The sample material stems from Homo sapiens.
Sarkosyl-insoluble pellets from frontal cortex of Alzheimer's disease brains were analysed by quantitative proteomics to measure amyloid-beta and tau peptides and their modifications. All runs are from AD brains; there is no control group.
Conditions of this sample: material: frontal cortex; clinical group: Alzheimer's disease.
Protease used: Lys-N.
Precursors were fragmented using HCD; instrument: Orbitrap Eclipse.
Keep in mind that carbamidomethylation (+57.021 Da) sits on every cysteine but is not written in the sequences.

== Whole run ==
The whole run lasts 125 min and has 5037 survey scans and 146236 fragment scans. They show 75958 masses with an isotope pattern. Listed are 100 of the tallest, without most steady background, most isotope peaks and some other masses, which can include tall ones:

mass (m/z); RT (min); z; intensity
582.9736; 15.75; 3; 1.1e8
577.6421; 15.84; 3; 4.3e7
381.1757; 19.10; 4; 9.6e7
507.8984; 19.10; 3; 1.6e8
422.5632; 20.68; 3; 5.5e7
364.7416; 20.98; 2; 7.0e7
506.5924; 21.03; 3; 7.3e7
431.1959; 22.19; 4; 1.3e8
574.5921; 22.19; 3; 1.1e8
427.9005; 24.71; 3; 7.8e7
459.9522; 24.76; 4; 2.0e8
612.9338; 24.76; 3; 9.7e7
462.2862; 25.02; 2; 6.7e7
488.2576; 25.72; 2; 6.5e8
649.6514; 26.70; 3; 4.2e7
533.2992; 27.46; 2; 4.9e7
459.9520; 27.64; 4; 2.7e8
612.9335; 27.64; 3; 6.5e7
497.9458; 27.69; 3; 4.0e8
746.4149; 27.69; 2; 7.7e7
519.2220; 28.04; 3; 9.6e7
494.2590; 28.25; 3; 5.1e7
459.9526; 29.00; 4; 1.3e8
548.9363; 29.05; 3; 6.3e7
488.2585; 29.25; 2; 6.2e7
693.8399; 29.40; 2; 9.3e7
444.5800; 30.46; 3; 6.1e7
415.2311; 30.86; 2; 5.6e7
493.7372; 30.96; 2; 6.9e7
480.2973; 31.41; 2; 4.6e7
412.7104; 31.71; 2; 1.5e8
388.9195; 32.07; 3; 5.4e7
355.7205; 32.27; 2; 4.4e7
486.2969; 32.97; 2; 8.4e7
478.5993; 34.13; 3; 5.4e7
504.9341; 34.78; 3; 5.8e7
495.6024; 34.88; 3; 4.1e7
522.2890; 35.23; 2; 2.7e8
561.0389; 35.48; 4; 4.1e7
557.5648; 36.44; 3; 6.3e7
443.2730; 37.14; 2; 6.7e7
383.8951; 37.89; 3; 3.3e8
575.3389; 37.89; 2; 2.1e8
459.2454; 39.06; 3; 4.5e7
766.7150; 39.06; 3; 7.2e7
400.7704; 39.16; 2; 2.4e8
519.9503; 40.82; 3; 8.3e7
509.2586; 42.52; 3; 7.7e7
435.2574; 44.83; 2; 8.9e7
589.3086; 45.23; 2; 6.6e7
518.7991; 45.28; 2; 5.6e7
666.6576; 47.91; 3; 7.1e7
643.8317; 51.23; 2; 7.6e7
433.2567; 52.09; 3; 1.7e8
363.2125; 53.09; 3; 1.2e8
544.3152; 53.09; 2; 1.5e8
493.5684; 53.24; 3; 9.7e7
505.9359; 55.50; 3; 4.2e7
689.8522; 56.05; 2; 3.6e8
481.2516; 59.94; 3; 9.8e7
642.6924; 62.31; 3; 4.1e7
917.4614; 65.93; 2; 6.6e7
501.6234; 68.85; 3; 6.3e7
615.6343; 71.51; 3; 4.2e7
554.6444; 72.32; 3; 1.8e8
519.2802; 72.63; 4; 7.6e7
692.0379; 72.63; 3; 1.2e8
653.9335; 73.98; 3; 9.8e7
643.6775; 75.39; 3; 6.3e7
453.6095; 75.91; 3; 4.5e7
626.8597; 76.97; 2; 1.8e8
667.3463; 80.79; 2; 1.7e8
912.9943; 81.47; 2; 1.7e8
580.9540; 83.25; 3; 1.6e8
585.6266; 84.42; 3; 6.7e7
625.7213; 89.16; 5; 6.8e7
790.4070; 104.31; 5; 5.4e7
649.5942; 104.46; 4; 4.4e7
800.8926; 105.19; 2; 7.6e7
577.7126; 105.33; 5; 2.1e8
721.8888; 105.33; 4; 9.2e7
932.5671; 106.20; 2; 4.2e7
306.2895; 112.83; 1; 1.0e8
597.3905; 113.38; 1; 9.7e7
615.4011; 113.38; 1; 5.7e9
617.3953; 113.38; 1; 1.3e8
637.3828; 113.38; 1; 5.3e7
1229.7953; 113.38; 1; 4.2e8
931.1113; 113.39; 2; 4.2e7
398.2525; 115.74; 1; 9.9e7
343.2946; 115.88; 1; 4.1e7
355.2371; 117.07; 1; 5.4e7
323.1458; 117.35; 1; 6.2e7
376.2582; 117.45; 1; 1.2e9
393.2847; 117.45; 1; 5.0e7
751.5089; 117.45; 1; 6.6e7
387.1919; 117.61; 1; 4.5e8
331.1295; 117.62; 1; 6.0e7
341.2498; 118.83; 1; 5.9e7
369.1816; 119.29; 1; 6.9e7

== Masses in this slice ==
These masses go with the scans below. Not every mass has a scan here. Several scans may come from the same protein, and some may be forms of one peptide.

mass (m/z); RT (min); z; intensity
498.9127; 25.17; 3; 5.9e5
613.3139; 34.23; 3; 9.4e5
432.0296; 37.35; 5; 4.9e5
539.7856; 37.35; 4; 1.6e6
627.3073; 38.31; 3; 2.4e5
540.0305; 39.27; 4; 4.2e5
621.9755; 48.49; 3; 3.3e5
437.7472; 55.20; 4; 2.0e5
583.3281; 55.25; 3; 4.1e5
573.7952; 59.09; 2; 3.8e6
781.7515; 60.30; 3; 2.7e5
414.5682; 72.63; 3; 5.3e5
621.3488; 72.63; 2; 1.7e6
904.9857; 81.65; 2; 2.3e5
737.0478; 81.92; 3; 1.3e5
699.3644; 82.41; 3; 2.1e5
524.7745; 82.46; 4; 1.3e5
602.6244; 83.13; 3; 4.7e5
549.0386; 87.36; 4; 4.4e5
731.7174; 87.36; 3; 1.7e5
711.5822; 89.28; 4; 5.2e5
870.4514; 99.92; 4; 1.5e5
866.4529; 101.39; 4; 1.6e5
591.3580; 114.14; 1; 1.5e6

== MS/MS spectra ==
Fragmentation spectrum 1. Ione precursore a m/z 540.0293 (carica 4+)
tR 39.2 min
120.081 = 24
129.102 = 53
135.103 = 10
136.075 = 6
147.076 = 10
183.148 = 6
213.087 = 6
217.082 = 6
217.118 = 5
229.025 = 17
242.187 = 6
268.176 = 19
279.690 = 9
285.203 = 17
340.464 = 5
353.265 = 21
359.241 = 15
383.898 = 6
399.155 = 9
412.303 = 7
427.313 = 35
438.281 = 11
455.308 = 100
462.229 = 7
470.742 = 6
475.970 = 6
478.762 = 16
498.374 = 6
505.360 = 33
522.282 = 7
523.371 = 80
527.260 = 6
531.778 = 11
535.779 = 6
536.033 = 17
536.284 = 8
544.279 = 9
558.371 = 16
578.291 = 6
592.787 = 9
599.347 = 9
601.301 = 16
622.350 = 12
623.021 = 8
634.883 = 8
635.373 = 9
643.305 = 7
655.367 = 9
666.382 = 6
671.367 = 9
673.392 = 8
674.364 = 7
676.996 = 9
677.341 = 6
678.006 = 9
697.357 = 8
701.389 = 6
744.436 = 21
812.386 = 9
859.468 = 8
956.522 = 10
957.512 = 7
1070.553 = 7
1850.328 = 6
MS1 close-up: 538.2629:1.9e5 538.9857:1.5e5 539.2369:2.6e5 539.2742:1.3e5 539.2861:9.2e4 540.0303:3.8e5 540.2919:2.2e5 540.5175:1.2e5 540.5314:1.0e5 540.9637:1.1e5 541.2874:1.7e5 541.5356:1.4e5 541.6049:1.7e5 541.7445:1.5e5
Peaks accounted for:
- y3 +ALR, 359.24
- y5 +AK, 558.37
- y5^2, 279.69
- y6 +D, 673.39
- y7 +A, 744.44
- y8 +D, 859.47
- y9 +P, 956.52
- y9^2, 478.76
- y10 +N, 1070.55
- y10^2, 535.78
- y19^3, 677.00
- b9^2, 470.74
- b10^2 +F, 544.28
- b11^2 +N, 601.30
- y10-NH3^2, 527.26
- b9-NH3^2, 462.23
- b11-NH3^2, 592.79
- immonium F, 120.08
- y10^2 M+1, 536.28
Peptide call: KGTVRPAN(deam)DFNPDADAKALR [80%]
Source protein: Annexin A6 (ANXA6, P08133), if the peptide is right

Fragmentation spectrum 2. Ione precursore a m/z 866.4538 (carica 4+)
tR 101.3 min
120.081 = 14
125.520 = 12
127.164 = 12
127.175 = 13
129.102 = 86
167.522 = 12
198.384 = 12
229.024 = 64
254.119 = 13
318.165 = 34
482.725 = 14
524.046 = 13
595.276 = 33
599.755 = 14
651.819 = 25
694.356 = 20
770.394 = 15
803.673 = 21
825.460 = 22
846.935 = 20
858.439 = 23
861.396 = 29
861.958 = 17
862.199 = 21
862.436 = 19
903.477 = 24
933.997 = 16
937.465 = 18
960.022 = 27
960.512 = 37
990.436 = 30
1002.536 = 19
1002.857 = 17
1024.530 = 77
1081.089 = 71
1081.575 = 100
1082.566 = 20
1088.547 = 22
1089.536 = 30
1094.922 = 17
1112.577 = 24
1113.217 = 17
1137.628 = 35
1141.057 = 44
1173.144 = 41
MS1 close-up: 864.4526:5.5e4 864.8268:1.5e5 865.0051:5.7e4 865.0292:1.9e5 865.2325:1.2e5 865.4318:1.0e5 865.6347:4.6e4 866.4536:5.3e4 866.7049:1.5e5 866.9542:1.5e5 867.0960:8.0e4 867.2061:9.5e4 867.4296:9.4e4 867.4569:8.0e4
Peaks accounted for:
- y15^2, 846.94
- y16^2 +L, 903.48
- y17^2 +I, 960.02
- y18^2 +E, 1024.53
- y19^2 +I, 1081.09
- y20^2 +L, 1137.63
- y21^2 +A, 1173.14
- y30^3, 1088.55
- b10, 990.44
- b12^2 +KA, 595.28
- b13^2 +L, 651.82
- precursor-H2O^4, 861.96
- precursor-NH3^4, 862.20
Peptide call: KAMEGAGTDEKALIEILATRTNAEIRAINEAY [90%]
Source protein: Annexin A6 (ANXA6, P08133)

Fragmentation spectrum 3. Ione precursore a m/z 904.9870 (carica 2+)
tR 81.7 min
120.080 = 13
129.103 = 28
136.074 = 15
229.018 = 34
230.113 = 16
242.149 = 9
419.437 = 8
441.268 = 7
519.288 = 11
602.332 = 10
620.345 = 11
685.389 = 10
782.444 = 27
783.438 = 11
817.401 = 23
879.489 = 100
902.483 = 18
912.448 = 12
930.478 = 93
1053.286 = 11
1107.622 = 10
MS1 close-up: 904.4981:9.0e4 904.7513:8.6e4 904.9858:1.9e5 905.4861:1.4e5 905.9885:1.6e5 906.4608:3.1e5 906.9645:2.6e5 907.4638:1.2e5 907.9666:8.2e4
Peaks accounted for:
- y6, 685.39
- y7 +P, 782.44
- y8 +P, 879.49
- b7, 817.40
- b8 +L, 930.48
- y2-H2O, 242.15
- a8, 902.48
- internal QT, 230.11
- internal PPPVQT, 620.35
Peptide call: KETSEELLPPPVQTQI [90%]
Source protein: NADH dehydrogenase [ubiquinone] 1 alpha subcomplex assembly factor 2 (NDUFAF2, Q8N183)

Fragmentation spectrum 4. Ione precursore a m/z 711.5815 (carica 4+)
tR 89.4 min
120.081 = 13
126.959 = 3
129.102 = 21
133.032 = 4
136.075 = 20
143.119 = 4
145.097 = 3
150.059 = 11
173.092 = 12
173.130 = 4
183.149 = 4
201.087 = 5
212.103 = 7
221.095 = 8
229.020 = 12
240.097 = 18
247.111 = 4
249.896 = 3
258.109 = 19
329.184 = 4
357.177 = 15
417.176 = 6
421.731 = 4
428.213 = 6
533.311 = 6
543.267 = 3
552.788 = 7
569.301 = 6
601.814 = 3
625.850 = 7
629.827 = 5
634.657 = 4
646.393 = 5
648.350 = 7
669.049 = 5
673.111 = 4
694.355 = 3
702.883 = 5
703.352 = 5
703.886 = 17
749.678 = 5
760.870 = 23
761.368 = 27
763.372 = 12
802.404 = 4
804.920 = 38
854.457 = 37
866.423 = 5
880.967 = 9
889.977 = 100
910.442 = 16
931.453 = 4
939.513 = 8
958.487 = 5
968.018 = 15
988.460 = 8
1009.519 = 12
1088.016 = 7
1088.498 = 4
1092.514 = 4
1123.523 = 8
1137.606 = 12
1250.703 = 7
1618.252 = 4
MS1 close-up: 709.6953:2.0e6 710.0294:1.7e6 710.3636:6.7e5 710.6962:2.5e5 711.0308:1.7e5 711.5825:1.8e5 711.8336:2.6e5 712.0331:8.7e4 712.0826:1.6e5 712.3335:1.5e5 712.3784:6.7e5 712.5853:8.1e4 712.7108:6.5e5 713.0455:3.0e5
Peaks accounted for:
- y1 +M, 150.06
- y2 +A, 221.10
- b7^2, 421.73
- b9^2 +DF, 552.79
- b11^2 +PG, 629.83
- b12^2 +F, 703.35
- b13^2 +D, 760.87
- b15^2 +PN, 866.42
- b19^2, 1088.02
- b20^2 +A, 1123.52
- b12-H2O^2, 694.36
- immonium F, 120.08
- immonium Y, 136.08
- b13^2 M+1, 761.37
Peptide call: KYRGSIHDFPGFDPNQDAEALYTAM [90%]
Source protein: Annexin A6 (ANXA6, P08133)

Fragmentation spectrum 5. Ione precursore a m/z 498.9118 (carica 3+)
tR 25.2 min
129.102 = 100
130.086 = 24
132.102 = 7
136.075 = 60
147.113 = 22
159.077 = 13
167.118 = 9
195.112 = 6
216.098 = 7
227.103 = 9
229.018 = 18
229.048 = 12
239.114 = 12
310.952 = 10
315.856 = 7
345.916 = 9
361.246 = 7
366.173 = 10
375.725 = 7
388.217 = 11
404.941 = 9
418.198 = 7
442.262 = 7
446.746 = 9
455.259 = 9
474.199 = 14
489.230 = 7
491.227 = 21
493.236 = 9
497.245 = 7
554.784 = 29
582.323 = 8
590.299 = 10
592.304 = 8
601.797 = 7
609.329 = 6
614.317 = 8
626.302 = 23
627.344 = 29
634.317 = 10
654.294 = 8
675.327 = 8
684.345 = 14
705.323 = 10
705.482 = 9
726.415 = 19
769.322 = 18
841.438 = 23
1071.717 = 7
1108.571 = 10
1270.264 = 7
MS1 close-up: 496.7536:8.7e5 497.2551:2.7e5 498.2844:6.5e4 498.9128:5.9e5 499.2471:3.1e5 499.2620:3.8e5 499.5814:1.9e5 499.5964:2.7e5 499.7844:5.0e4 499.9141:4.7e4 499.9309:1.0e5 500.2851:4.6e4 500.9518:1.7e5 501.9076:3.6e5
Peaks accounted for:
- y1 +K, 147.11
- y3 +TI, 361.25
- y5 +EH, 627.34
- y6 +V, 726.42
- y7 +D, 841.44
- b4, 491.23
- b5 +Y, 654.29
- b6 +D, 769.32
- y1-H2O, 129.10
- y1-NH3, 130.09
- y5-H2O, 609.33
- y10-NH3^2, 601.80
- b4-NH3, 474.20
- b6-CH4SO, 705.32
- precursor-NH3^3, 493.24
- immonium Y, 136.08
Peptide call: KM(ox)TNYDVEHTIK [99%]
Source protein: Annexin A6 (ANXA6, P08133)

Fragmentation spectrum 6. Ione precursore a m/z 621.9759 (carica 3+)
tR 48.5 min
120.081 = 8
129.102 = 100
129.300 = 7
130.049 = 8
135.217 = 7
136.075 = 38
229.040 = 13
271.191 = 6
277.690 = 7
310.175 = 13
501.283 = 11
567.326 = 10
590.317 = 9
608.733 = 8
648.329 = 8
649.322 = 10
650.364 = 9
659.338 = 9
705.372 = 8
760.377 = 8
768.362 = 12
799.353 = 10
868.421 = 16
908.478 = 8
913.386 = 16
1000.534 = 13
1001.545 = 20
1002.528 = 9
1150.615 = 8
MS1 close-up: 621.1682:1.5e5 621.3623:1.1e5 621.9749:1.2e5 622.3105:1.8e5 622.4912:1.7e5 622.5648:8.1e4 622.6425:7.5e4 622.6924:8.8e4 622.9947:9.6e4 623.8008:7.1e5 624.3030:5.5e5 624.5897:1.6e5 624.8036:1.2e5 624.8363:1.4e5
Peaks accounted for:
- y7, 799.35
- y13^2, 768.36
- y15^2 +SL, 868.42
- y1-H2O, 129.10
- immonium Y, 136.08
Peptide call: KSLYSMIKNDTSGEYK [90%]
Source protein: Annexin A6 (ANXA6, P08133)

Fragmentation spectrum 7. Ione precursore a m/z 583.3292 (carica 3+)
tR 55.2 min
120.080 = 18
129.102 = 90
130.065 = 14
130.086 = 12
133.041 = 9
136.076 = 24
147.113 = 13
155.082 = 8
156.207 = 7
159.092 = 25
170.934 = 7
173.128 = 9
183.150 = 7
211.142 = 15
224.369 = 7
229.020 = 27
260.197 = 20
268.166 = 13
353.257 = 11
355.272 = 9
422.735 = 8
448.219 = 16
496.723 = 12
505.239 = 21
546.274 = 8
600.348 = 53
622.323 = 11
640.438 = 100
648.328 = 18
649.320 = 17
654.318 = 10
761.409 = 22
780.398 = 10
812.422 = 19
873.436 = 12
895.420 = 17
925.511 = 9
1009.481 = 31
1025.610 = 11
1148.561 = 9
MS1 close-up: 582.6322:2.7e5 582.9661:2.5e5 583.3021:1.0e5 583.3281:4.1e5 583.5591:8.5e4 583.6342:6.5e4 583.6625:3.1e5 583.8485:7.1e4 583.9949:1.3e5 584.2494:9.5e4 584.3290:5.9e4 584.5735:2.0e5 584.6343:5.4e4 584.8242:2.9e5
Peaks accounted for:
- y1 +K, 147.11
- y2 +L, 260.20
- y6, 640.44
- y10, 1025.61
- b5, 622.32
- b7 +TG, 780.40
- b8 +D, 895.42
- b8^2, 448.22
- b9 +N, 1009.48
- b9^2, 505.24
- y1-H2O, 129.10
- y1-NH3, 130.09
- b9-NH3^2, 496.72
- internal GPL, 268.17
Peptide call: KHNELTGDNVGPLILK [99%]
Source protein: CDGSH iron-sulfur domain-containing protein 2 (CISD2, Q8N5K1)
Probably co-isolated: KLIPDPRNLT (2+), giving b3 355.27, y5 600.35, y7 812.42, y8 925.51

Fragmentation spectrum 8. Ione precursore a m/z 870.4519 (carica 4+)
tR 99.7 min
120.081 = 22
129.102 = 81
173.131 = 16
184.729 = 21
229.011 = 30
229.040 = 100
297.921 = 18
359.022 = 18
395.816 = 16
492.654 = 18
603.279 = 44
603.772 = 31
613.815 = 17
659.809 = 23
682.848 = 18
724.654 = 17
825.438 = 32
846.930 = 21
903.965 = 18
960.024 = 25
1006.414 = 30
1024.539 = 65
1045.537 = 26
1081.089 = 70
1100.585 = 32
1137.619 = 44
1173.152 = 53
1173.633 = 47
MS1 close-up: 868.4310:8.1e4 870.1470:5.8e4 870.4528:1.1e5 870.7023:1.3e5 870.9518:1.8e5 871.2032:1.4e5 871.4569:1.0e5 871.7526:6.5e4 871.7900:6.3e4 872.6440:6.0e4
Against scan 2, this peptide measures about 15.99 Da heavier. Shared peaks include that scan's y15^2, y17^2, y18^2, y19^2, y20^2 and y21^2. Moved by the same mass, divided by the ion's charge: that scan's b10 to 1006.41, b12^2 to 603.28, b13^2 to 659.81.
Peaks accounted for:
- y12^2, 682.85
- y15^2 +ATR, 846.93
- y17^2 +IL, 960.02
- y18^2 +E, 1024.54
- y19^2 +I, 1081.09
- y20^2 +L, 1137.62
- y21^2 +A, 1173.15
- b10, 1006.41
- b12^2 +KA, 603.28
- b13^2 +L, 659.81
Peptide call: KAM(ox)EGAGTDEKALIEILATRTNAEIRAINEAY [90%]
Source protein: Annexin A6 (ANXA6, P08133)

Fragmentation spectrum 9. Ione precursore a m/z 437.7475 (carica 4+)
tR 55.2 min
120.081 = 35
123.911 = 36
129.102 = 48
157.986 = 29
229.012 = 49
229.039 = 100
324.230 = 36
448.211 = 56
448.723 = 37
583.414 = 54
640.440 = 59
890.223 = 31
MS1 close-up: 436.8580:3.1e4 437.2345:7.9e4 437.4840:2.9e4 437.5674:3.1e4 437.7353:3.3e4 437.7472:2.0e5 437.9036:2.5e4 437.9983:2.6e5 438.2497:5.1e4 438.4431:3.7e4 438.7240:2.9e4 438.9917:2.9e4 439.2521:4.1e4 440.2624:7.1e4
Peaks accounted for:
- y5, 583.41
- y6 +G, 640.44
- b8^2, 448.21
- y1-H2O, 129.10
- internal PLI, 324.23
Peptide call: KHNELTGDNVGPLILK [60%]
Source protein: CDGSH iron-sulfur domain-containing protein 2 (CISD2, Q8N5K1), if the peptide is right

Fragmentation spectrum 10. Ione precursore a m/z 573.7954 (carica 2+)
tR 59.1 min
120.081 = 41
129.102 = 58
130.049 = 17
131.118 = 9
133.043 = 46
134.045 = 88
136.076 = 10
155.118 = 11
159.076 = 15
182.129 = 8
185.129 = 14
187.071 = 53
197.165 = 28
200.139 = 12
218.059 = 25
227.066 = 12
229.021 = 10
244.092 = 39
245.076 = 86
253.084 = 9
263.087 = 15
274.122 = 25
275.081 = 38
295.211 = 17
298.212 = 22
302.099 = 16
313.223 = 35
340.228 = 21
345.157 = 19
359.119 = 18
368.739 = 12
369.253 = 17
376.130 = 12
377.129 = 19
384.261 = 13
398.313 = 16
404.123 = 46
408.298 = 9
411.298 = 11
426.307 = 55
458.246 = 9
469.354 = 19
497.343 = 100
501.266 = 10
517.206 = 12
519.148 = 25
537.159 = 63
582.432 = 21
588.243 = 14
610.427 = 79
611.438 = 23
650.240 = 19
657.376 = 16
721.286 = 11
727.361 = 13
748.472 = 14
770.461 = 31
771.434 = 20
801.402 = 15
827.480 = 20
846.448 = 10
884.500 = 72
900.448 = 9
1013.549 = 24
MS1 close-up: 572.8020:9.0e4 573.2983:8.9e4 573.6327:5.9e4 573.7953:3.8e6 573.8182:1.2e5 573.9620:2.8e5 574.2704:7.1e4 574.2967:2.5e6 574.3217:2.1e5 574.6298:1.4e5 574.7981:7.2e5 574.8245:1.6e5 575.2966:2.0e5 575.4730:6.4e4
Peaks accounted for:
- y1 +D, 134.05
- y2 +E, 263.09
- y4 +GG, 377.13
- y5 +C, 537.16
- y6 +L, 650.24
- y7 +A, 721.29
- b2 +KA, 200.14
- b3 +L, 313.22
- b4 +L, 426.31
- b5 +A, 497.34
- b6 +L, 610.43
- b7 +C, 770.46
- b8 +G, 827.48
- b9 +G, 884.50
- b10 +E, 1013.55
- y2-H2O, 245.08
- y3-H2O, 302.10
- y4-H2O, 359.12
- y5-H2O, 519.15
- b2-H2O, 182.13
- b3-H2O, 295.21
- b4-H2O, 408.30
- a4, 398.31
- a6, 582.43
- internal GE-CO, 159.08
- internal AL, 185.13
- internal GE, 187.07
- internal CG, 218.06
- internal GGE, 244.09
- internal LC, 274.12
- internal CGG, 275.08
- internal ALL, 298.21
- internal ALC, 345.16
- internal CGGE, 404.12
- internal LLAL, 411.30
- immonium C(cam), 133.04
Peptide call: KALLALCGGED [99%]
Source protein: Annexin A6 (ANXA6, P08133)

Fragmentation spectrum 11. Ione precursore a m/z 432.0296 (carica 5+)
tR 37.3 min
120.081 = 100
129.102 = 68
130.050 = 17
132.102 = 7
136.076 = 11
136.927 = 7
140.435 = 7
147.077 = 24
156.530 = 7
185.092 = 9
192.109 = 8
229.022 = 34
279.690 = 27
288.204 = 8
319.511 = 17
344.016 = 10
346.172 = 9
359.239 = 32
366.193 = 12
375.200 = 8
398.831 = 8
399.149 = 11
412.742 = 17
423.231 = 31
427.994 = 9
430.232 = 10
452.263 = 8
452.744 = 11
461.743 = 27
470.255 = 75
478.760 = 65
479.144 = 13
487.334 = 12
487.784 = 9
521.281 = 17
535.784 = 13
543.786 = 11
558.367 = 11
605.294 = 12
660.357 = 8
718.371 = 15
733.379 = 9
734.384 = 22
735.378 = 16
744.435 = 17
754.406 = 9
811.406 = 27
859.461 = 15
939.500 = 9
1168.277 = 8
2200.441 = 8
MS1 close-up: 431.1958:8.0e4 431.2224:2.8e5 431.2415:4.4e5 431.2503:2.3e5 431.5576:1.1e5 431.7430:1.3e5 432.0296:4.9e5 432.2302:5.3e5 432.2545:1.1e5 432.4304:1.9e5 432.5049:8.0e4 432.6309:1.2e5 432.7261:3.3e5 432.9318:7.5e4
Peaks accounted for:
- y2 +LR, 288.20
- y3 +A, 359.24
- y4 +K, 487.33
- y5 +A, 558.37
- y5^2, 279.69
- y7 +AD, 744.44
- y8 +D, 859.46
- y8^2, 430.23
- y9^2 +P, 478.76
- y9^3, 319.51
- y10^2 +N, 535.78
- b8^2, 412.74
- b9 +D, 939.50
- b9^2, 470.26
- b10^2 +F, 543.79
- b9-NH3^2, 461.74
- internal PDAD, 399.15
- immonium F, 120.08
Peptide call: KGTVRPANDFNPDADAKALR [99%]
Source protein: Annexin A6 (ANXA6, P08133)

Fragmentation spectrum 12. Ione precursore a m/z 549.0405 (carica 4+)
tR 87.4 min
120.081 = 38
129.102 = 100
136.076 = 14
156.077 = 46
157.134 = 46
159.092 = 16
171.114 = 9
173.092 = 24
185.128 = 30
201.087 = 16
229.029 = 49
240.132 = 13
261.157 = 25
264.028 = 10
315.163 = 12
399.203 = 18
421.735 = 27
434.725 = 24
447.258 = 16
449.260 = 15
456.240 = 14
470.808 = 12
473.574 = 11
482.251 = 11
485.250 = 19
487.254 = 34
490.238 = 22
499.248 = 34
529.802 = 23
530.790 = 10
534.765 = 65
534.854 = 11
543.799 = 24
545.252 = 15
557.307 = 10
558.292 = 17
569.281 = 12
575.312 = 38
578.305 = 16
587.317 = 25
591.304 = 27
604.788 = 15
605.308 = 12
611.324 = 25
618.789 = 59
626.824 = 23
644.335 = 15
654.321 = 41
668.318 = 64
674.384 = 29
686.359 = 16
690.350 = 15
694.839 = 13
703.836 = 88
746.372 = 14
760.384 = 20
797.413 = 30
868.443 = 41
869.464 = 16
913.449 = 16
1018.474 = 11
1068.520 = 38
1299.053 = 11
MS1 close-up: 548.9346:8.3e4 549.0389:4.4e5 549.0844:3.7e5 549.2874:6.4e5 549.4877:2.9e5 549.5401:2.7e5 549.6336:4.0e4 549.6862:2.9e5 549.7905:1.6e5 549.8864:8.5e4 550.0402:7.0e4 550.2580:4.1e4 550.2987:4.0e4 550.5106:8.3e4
Peaks accounted for:
- y2 +KN, 261.16
- y4 +SV, 447.26
- y5 +Q, 575.31
- y6 +V, 674.38
- b9, 1018.47
- b10^2 +A, 545.25
- b11^2 +F, 618.79
- b12^2 +V, 668.32
- b13^2 +A, 703.84
- b14^2 +I, 760.38
- y5-H2O, 557.31
- y5-NH3, 558.29
- b2-H2O, 240.13
- b13-H2O^2, 694.84
- internal RDAF, 490.24
- immonium F, 120.08
Peptide call: KEMSGDVRDAFVAIVQSVKN [90%]
Source protein: Annexin A6 (ANXA6, P08133)

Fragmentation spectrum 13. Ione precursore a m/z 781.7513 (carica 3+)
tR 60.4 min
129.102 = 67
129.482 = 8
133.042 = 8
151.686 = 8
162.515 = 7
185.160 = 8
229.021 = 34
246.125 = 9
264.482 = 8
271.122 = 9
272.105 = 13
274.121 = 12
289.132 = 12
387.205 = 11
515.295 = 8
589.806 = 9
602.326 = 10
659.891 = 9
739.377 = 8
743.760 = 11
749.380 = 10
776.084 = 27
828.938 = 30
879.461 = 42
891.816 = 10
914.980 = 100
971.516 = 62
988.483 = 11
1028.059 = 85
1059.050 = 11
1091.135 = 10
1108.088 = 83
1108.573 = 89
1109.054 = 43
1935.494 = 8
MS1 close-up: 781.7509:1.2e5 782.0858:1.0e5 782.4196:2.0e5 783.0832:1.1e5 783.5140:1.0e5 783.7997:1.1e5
Peaks accounted for:
- y6, 602.33
- y17^2, 828.94
- y18^2 +T, 879.46
- y19^2 +A, 914.98
- y20^2 +I, 971.52
- y21^2 +L, 1028.06
- y22^2 +C, 1108.09
- b2 +KC, 289.13
- b4 +LI, 515.30
- b2-H2O, 271.12
- b2-NH3, 272.11
- precursor-NH3^3, 776.08
- internal CL-CO, 246.13
- internal CL, 274.12
- internal CLI, 387.21
- immonium C(cam), 133.04
Peptide call: KCLIATGGTPRSLSAIDRAGAEV [90%]
Source protein: Apoptosis-inducing factor 1, mitochondrial (AIFM1, O95831)

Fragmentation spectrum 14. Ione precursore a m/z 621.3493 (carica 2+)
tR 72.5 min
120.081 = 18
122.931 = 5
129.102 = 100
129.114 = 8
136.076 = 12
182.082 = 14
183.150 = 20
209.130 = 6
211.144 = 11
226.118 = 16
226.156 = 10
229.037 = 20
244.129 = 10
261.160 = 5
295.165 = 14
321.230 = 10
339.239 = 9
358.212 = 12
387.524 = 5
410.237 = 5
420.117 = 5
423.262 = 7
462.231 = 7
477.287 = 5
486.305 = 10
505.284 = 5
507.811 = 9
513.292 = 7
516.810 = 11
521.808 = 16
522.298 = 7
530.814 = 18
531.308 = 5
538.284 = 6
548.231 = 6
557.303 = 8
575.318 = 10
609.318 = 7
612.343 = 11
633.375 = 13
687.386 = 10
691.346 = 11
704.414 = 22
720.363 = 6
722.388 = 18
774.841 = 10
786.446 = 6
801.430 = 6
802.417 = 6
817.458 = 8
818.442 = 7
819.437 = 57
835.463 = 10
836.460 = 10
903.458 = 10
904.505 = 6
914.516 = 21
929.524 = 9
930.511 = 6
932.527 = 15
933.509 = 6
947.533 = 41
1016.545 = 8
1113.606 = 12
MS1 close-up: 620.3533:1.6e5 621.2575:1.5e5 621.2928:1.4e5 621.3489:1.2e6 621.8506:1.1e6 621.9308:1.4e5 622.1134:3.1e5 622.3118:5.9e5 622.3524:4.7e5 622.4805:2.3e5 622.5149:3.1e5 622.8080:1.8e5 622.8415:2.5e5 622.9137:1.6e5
Peaks accounted for:
- y1 +Y, 182.08
- y2 +L, 295.17
- y3 +K, 423.26
- y4 +D, 538.28
- y5 +A, 609.32
- y7 +FF, 903.46
- y8 +L, 1016.55
- y9 +P, 1113.61
- y9^2, 557.30
- b2 +KP, 226.16
- b3 +L, 339.24
- b4 +F, 486.31
- b5 +F, 633.38
- b6 +A, 704.41
- b7 +D, 819.44
- b8 +K, 947.53
- b9^2 +L, 530.81
- b2-NH3, 209.13
- b3-H2O, 321.23
- b6-NH3, 687.39
- b7-H2O, 801.43
- b7-NH3, 802.42
- b8-H2O, 929.52
- b8-NH3, 930.51
- b9-H2O^2, 521.81
- b9-NH3^2, 522.30
- precursor-H2O^2, 612.34
- internal PL-CO, 183.15
- internal PL, 211.14
- internal DK, 244.13
- internal LF, 261.16
- internal PLF, 358.21
- internal FADK, 462.23
- internal PLFF, 505.28
- internal PLFFAD, 691.35
- immonium F, 120.08
- immonium Y, 136.08
Peptide call: KPLFFADKLY [99%]
Source protein: Annexin A6 (ANXA6, P08133)

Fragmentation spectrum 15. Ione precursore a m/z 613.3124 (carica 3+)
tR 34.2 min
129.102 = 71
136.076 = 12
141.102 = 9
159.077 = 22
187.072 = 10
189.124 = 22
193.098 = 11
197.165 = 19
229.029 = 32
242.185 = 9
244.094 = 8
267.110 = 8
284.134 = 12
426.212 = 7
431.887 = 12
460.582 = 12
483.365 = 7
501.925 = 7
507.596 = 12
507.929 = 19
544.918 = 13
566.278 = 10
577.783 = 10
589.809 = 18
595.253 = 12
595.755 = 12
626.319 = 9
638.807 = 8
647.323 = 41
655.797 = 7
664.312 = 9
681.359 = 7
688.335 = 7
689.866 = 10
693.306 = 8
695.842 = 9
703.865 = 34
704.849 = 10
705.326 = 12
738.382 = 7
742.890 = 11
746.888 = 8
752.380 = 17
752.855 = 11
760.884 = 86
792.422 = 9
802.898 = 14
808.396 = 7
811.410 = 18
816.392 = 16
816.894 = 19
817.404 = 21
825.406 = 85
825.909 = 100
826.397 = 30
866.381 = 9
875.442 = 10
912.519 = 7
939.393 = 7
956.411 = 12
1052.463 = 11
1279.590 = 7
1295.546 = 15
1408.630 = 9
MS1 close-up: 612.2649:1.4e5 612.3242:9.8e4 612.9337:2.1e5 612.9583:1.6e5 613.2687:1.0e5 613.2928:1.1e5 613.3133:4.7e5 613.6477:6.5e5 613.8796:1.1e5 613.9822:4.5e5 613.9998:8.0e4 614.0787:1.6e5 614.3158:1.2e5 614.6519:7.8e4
Peaks accounted for:
- y2 +VA, 189.12
- b2 +KI, 242.19
- b4 +IK, 483.37
- b8, 912.52
- b10^2 +HE, 589.81
- b11^2 +D, 647.32
- b12^2 +L, 703.87
- b13^2 +N, 760.88
- b14^2 +E, 825.41
- b11-NH3^2, 638.81
- b13-NH3^2, 752.38
- b14-H2O^2, 816.39
- b14-NH3^2, 816.89
- b14^2 M+1, 825.91
Peptide call: KIIKDGEQHEDLNEVA [99%]
Source protein: Apoptosis-inducing factor 1, mitochondrial (AIFM1, O95831)

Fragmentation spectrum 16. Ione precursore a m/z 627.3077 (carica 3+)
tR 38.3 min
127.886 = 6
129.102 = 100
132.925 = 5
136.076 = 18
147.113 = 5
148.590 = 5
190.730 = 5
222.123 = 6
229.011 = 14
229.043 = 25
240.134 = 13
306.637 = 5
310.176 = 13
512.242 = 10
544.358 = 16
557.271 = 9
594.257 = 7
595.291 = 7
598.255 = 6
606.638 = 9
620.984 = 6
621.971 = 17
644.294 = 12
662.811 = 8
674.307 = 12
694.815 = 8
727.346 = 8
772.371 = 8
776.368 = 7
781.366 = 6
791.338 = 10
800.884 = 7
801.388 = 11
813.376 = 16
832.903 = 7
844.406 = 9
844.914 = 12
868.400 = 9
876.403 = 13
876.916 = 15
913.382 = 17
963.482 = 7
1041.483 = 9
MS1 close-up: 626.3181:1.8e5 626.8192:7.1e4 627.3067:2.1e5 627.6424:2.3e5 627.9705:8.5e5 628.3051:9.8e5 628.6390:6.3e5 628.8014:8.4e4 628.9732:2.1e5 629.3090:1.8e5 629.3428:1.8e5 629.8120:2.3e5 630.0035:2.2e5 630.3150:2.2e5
Peaks accounted for:
- y1 +K, 147.11
- y2 +Y, 310.18
- y8, 913.38
- y9 +K, 1041.48
- y12^2 +SM(ox)I, 694.82
- y13^2 +Y, 776.37
- y14^2 +L, 832.90
- y15^2 +S, 876.40
- y1-H2O, 129.10
- y9-H2O^2, 512.24
- y15-CH4SO^2, 844.41
- immonium Y, 136.08
- y15-CH4SO^2 M+1, 844.91
Peptide call: KSLYSM(ox)IKNDTSGEYK [99%]
Source protein: Annexin A6 (ANXA6, P08133)

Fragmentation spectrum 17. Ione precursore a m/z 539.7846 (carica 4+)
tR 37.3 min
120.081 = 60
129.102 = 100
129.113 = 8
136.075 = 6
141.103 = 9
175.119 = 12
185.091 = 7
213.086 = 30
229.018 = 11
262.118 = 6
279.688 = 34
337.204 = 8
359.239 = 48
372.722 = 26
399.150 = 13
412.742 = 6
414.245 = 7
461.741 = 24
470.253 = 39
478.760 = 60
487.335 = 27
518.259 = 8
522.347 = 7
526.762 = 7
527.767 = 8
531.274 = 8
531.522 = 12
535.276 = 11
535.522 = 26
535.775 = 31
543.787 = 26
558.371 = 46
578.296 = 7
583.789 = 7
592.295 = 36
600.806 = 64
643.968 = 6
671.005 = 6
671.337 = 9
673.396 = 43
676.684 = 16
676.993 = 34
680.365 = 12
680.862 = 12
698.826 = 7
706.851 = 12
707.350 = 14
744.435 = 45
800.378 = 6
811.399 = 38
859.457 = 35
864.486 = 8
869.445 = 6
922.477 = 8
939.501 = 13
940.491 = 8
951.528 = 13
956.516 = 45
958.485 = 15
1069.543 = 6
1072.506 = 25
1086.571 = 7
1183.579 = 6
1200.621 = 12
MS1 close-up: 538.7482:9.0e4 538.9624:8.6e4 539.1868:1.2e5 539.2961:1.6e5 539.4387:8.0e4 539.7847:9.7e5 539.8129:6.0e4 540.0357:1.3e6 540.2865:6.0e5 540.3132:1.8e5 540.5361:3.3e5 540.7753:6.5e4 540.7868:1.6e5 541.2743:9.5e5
The same neutral mass as scan 11, at another charge and at about the same time. Recurring here: scan 11's y3, y4, y5, y5^2, y7, y8, y9^2 and y10^2.
Peaks accounted for:
- y1 +R, 175.12
- y3 +AL, 359.24
- y4 +K, 487.34
- y5 +A, 558.37
- y5^2, 279.69
- y6 +D, 673.40
- y6^2, 337.20
- y7 +A, 744.44
- y7^2, 372.72
- y8 +D, 859.46
- y9 +P, 956.52
- y9^2, 478.76
- y10^2 +N, 535.78
- y19^3, 676.68
- b8^2, 412.74
- b9 +D, 939.50
- b9^2, 470.25
- b10 +F, 1086.57
- b10^2, 543.79
- b11 +N, 1200.62
- b11^2, 600.81
- b13^2 +PD, 706.85
- b9-NH3, 922.48
- b9-NH3^2, 461.74
- b10-NH3, 1069.54
- b11-NH3, 1183.58
- b11-NH3^2, 592.30
- precursor-H2O^4, 535.28
- precursor-NH3^4, 535.52
- internal PD-CO, 185.09
- internal PD, 213.09
- internal FN, 262.12
- internal PDAD, 399.15
- internal GTVR, 414.25
- immonium F, 120.08
- immonium R, 129.11
- b13^2 M+1, 707.35
Peptide call: KGTVRPANDFNPDADAKALR [99%]
Source protein: Annexin A6 (ANXA6, P08133)

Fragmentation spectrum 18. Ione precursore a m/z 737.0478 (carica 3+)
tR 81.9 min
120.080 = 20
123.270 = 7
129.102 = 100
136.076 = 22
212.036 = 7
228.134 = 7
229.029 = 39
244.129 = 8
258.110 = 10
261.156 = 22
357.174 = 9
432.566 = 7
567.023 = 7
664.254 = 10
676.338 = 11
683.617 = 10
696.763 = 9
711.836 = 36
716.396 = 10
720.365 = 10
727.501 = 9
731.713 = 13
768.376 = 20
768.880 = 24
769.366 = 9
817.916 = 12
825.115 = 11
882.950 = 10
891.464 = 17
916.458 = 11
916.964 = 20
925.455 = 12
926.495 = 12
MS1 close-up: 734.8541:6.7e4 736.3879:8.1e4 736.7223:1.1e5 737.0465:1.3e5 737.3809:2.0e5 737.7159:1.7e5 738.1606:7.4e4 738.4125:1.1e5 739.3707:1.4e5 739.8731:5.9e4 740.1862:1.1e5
Against scan 12, this peptide measures about 15.99 Da heavier. The peaks in common include that scan's y2. Shifted by that mass, divided by the ion's charge: that scan's b13^2 to 711.84, b14^2 to 768.38.
Peaks accounted for:
- y2 +KN, 261.16
- b6, 664.25
- b13^2, 711.84
- b14^2 +I, 768.38
- b15^2 +V, 817.92
- b17^2 +QS, 925.46
- y2-NH3, 244.13
- b17-H2O^2, 916.46
- immonium F, 120.08
- b14^2 M+1, 768.88
- b17-H2O^2 M+1, 916.96
Peptide call: KEM(ox)SGDVRDAFVAIVQSVKN [90%]
Source protein: Annexin A6 (ANXA6, P08133)

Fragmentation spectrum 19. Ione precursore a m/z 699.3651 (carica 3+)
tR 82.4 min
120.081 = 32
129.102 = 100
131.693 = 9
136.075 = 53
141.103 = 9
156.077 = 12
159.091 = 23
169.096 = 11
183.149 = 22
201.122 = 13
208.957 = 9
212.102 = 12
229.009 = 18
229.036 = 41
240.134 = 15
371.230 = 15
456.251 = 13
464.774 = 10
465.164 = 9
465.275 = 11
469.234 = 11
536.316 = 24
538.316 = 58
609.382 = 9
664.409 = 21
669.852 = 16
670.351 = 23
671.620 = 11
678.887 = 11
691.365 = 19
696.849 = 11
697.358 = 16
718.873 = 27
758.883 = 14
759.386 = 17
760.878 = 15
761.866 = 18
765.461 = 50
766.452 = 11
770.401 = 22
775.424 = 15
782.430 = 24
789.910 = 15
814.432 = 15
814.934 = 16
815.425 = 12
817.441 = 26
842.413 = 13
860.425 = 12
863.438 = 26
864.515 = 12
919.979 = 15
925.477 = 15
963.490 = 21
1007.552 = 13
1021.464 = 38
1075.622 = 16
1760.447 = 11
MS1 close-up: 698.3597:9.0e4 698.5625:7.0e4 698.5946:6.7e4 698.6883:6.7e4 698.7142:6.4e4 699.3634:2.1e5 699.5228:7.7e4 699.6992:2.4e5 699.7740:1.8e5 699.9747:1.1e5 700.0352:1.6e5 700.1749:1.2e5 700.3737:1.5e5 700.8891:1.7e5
Peaks accounted for:
- y4, 536.32
- y5 +K, 664.41
- y6 +T, 765.46
- y7 +V, 864.52
- y9 +PN, 1075.62
- y9^2, 538.32
- y12^2 +SDD, 696.85
- y13^2 +F, 770.40
- y14^2 +W, 863.44
- y15^2 +L, 919.98
- b3 +KEL, 371.23
- b8, 1021.46
- y13-NH3^2, 761.87
- b2-H2O, 240.13
- internal FSDD, 465.16
- immonium F, 120.08
- immonium W, 159.09
Peptide call: KELWFSDDPNVTKTLRF [99%]
Source protein: Apoptosis-inducing factor 1, mitochondrial (AIFM1, O95831)

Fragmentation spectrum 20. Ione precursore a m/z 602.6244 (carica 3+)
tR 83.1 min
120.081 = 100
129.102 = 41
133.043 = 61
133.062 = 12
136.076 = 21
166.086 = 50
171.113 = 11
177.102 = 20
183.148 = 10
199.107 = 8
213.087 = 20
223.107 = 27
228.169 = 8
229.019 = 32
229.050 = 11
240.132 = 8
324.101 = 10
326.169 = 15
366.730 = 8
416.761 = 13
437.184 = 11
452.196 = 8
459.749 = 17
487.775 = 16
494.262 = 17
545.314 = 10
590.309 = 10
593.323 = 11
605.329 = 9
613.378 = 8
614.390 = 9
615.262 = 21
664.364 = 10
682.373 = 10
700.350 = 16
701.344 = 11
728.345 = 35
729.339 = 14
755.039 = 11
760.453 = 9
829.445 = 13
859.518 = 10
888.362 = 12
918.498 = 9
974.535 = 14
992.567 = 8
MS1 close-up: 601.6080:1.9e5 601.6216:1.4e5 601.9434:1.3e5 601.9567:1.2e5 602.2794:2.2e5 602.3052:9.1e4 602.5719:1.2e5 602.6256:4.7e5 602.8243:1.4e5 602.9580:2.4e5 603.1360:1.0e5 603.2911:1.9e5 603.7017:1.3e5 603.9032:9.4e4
Peaks accounted for:
- y4, 494.26
- y5 +V, 593.32
- y8 +PDI, 918.50
- y8^2, 459.75
- b3 +KYC, 452.20
- b4 +Y, 615.26
- b5 +I, 728.35
- b6 +C, 888.36
- a5, 700.35
- internal PDI, 326.17
- internal CYI, 437.18
- internal PDIVKE, 682.37
- immonium F, 120.08
- immonium C(cam), 133.04
- immonium Y, 136.08
Peptide call: KYCYICPDIVKEFA [90%]
Source protein: Actin-related protein 3B (ACTR3B, Q9P1U1) (or a close relative)

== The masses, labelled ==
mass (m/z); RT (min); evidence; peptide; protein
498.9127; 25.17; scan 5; KM(ox)TNYDVEHTIK; ANXA6
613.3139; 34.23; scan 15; KIIKDGEQHEDLNEVA; AIFM1
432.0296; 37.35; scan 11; KGTVRPANDFNPDADAKALR; ANXA6
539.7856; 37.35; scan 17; KGTVRPANDFNPDADAKALR; ANXA6
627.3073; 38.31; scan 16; KSLYSM(ox)IKNDTSGEYK; ANXA6
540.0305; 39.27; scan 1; KGTVRPAN(deam)DFNPDADAKALR (uncertain); ANXA6, if the peptide is right
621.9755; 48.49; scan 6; KSLYSMIKNDTSGEYK; ANXA6
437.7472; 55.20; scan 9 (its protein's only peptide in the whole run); KHNELTGDNVGPLILK (uncertain); CISD2, if the peptide is right (rests on one peptide)
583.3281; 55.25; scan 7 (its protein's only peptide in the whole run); KHNELTGDNVGPLILK; CISD2 (rests on one peptide)
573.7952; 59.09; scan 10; KALLALCGGED; ANXA6
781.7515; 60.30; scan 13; KCLIATGGTPRSLSAIDRAGAEV; AIFM1
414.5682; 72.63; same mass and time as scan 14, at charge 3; KPLFFADKLY; ANXA6
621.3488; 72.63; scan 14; KPLFFADKLY; ANXA6
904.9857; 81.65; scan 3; KETSEELLPPPVQTQI; NDUFAF2
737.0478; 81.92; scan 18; KEM(ox)SGDVRDAFVAIVQSVKN; ANXA6
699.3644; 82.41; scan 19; KELWFSDDPNVTKTLRF; AIFM1
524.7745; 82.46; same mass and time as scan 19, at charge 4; KELWFSDDPNVTKTLRF; AIFM1
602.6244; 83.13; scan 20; KYCYICPDIVKEFA; ACTR3B (or a close relative)
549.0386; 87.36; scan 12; KEMSGDVRDAFVAIVQSVKN; ANXA6
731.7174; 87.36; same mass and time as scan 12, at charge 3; KEMSGDVRDAFVAIVQSVKN; ANXA6
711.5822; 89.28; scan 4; KYRGSIHDFPGFDPNQDAEALYTAM; ANXA6
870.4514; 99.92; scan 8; KAM(ox)EGAGTDEKALIEILATRTNAEIRAINEAY; ANXA6
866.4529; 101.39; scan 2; KAMEGAGTDEKALIEILATRTNAEIRAINEAY; ANXA6
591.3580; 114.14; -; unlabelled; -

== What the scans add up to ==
- Scans 2, 4, 5, 6, 8, 10, 11, 12, 14, 16, 17 and 18: 8 peptides of Annexin A6 (ANXA6, P08133). These scans cover residues 9-33, 299-314, 354-373, 446-477, 568-609 and 663-673 of its 673 residues. Scan 1 may belong here too.
- Scans 13, 15 and 19: 3 peptides of Apoptosis-inducing factor 1, mitochondrial (AIFM1, O95831). These scans cover residues 177-193, 255-277 and 590-605 of its 613 residues.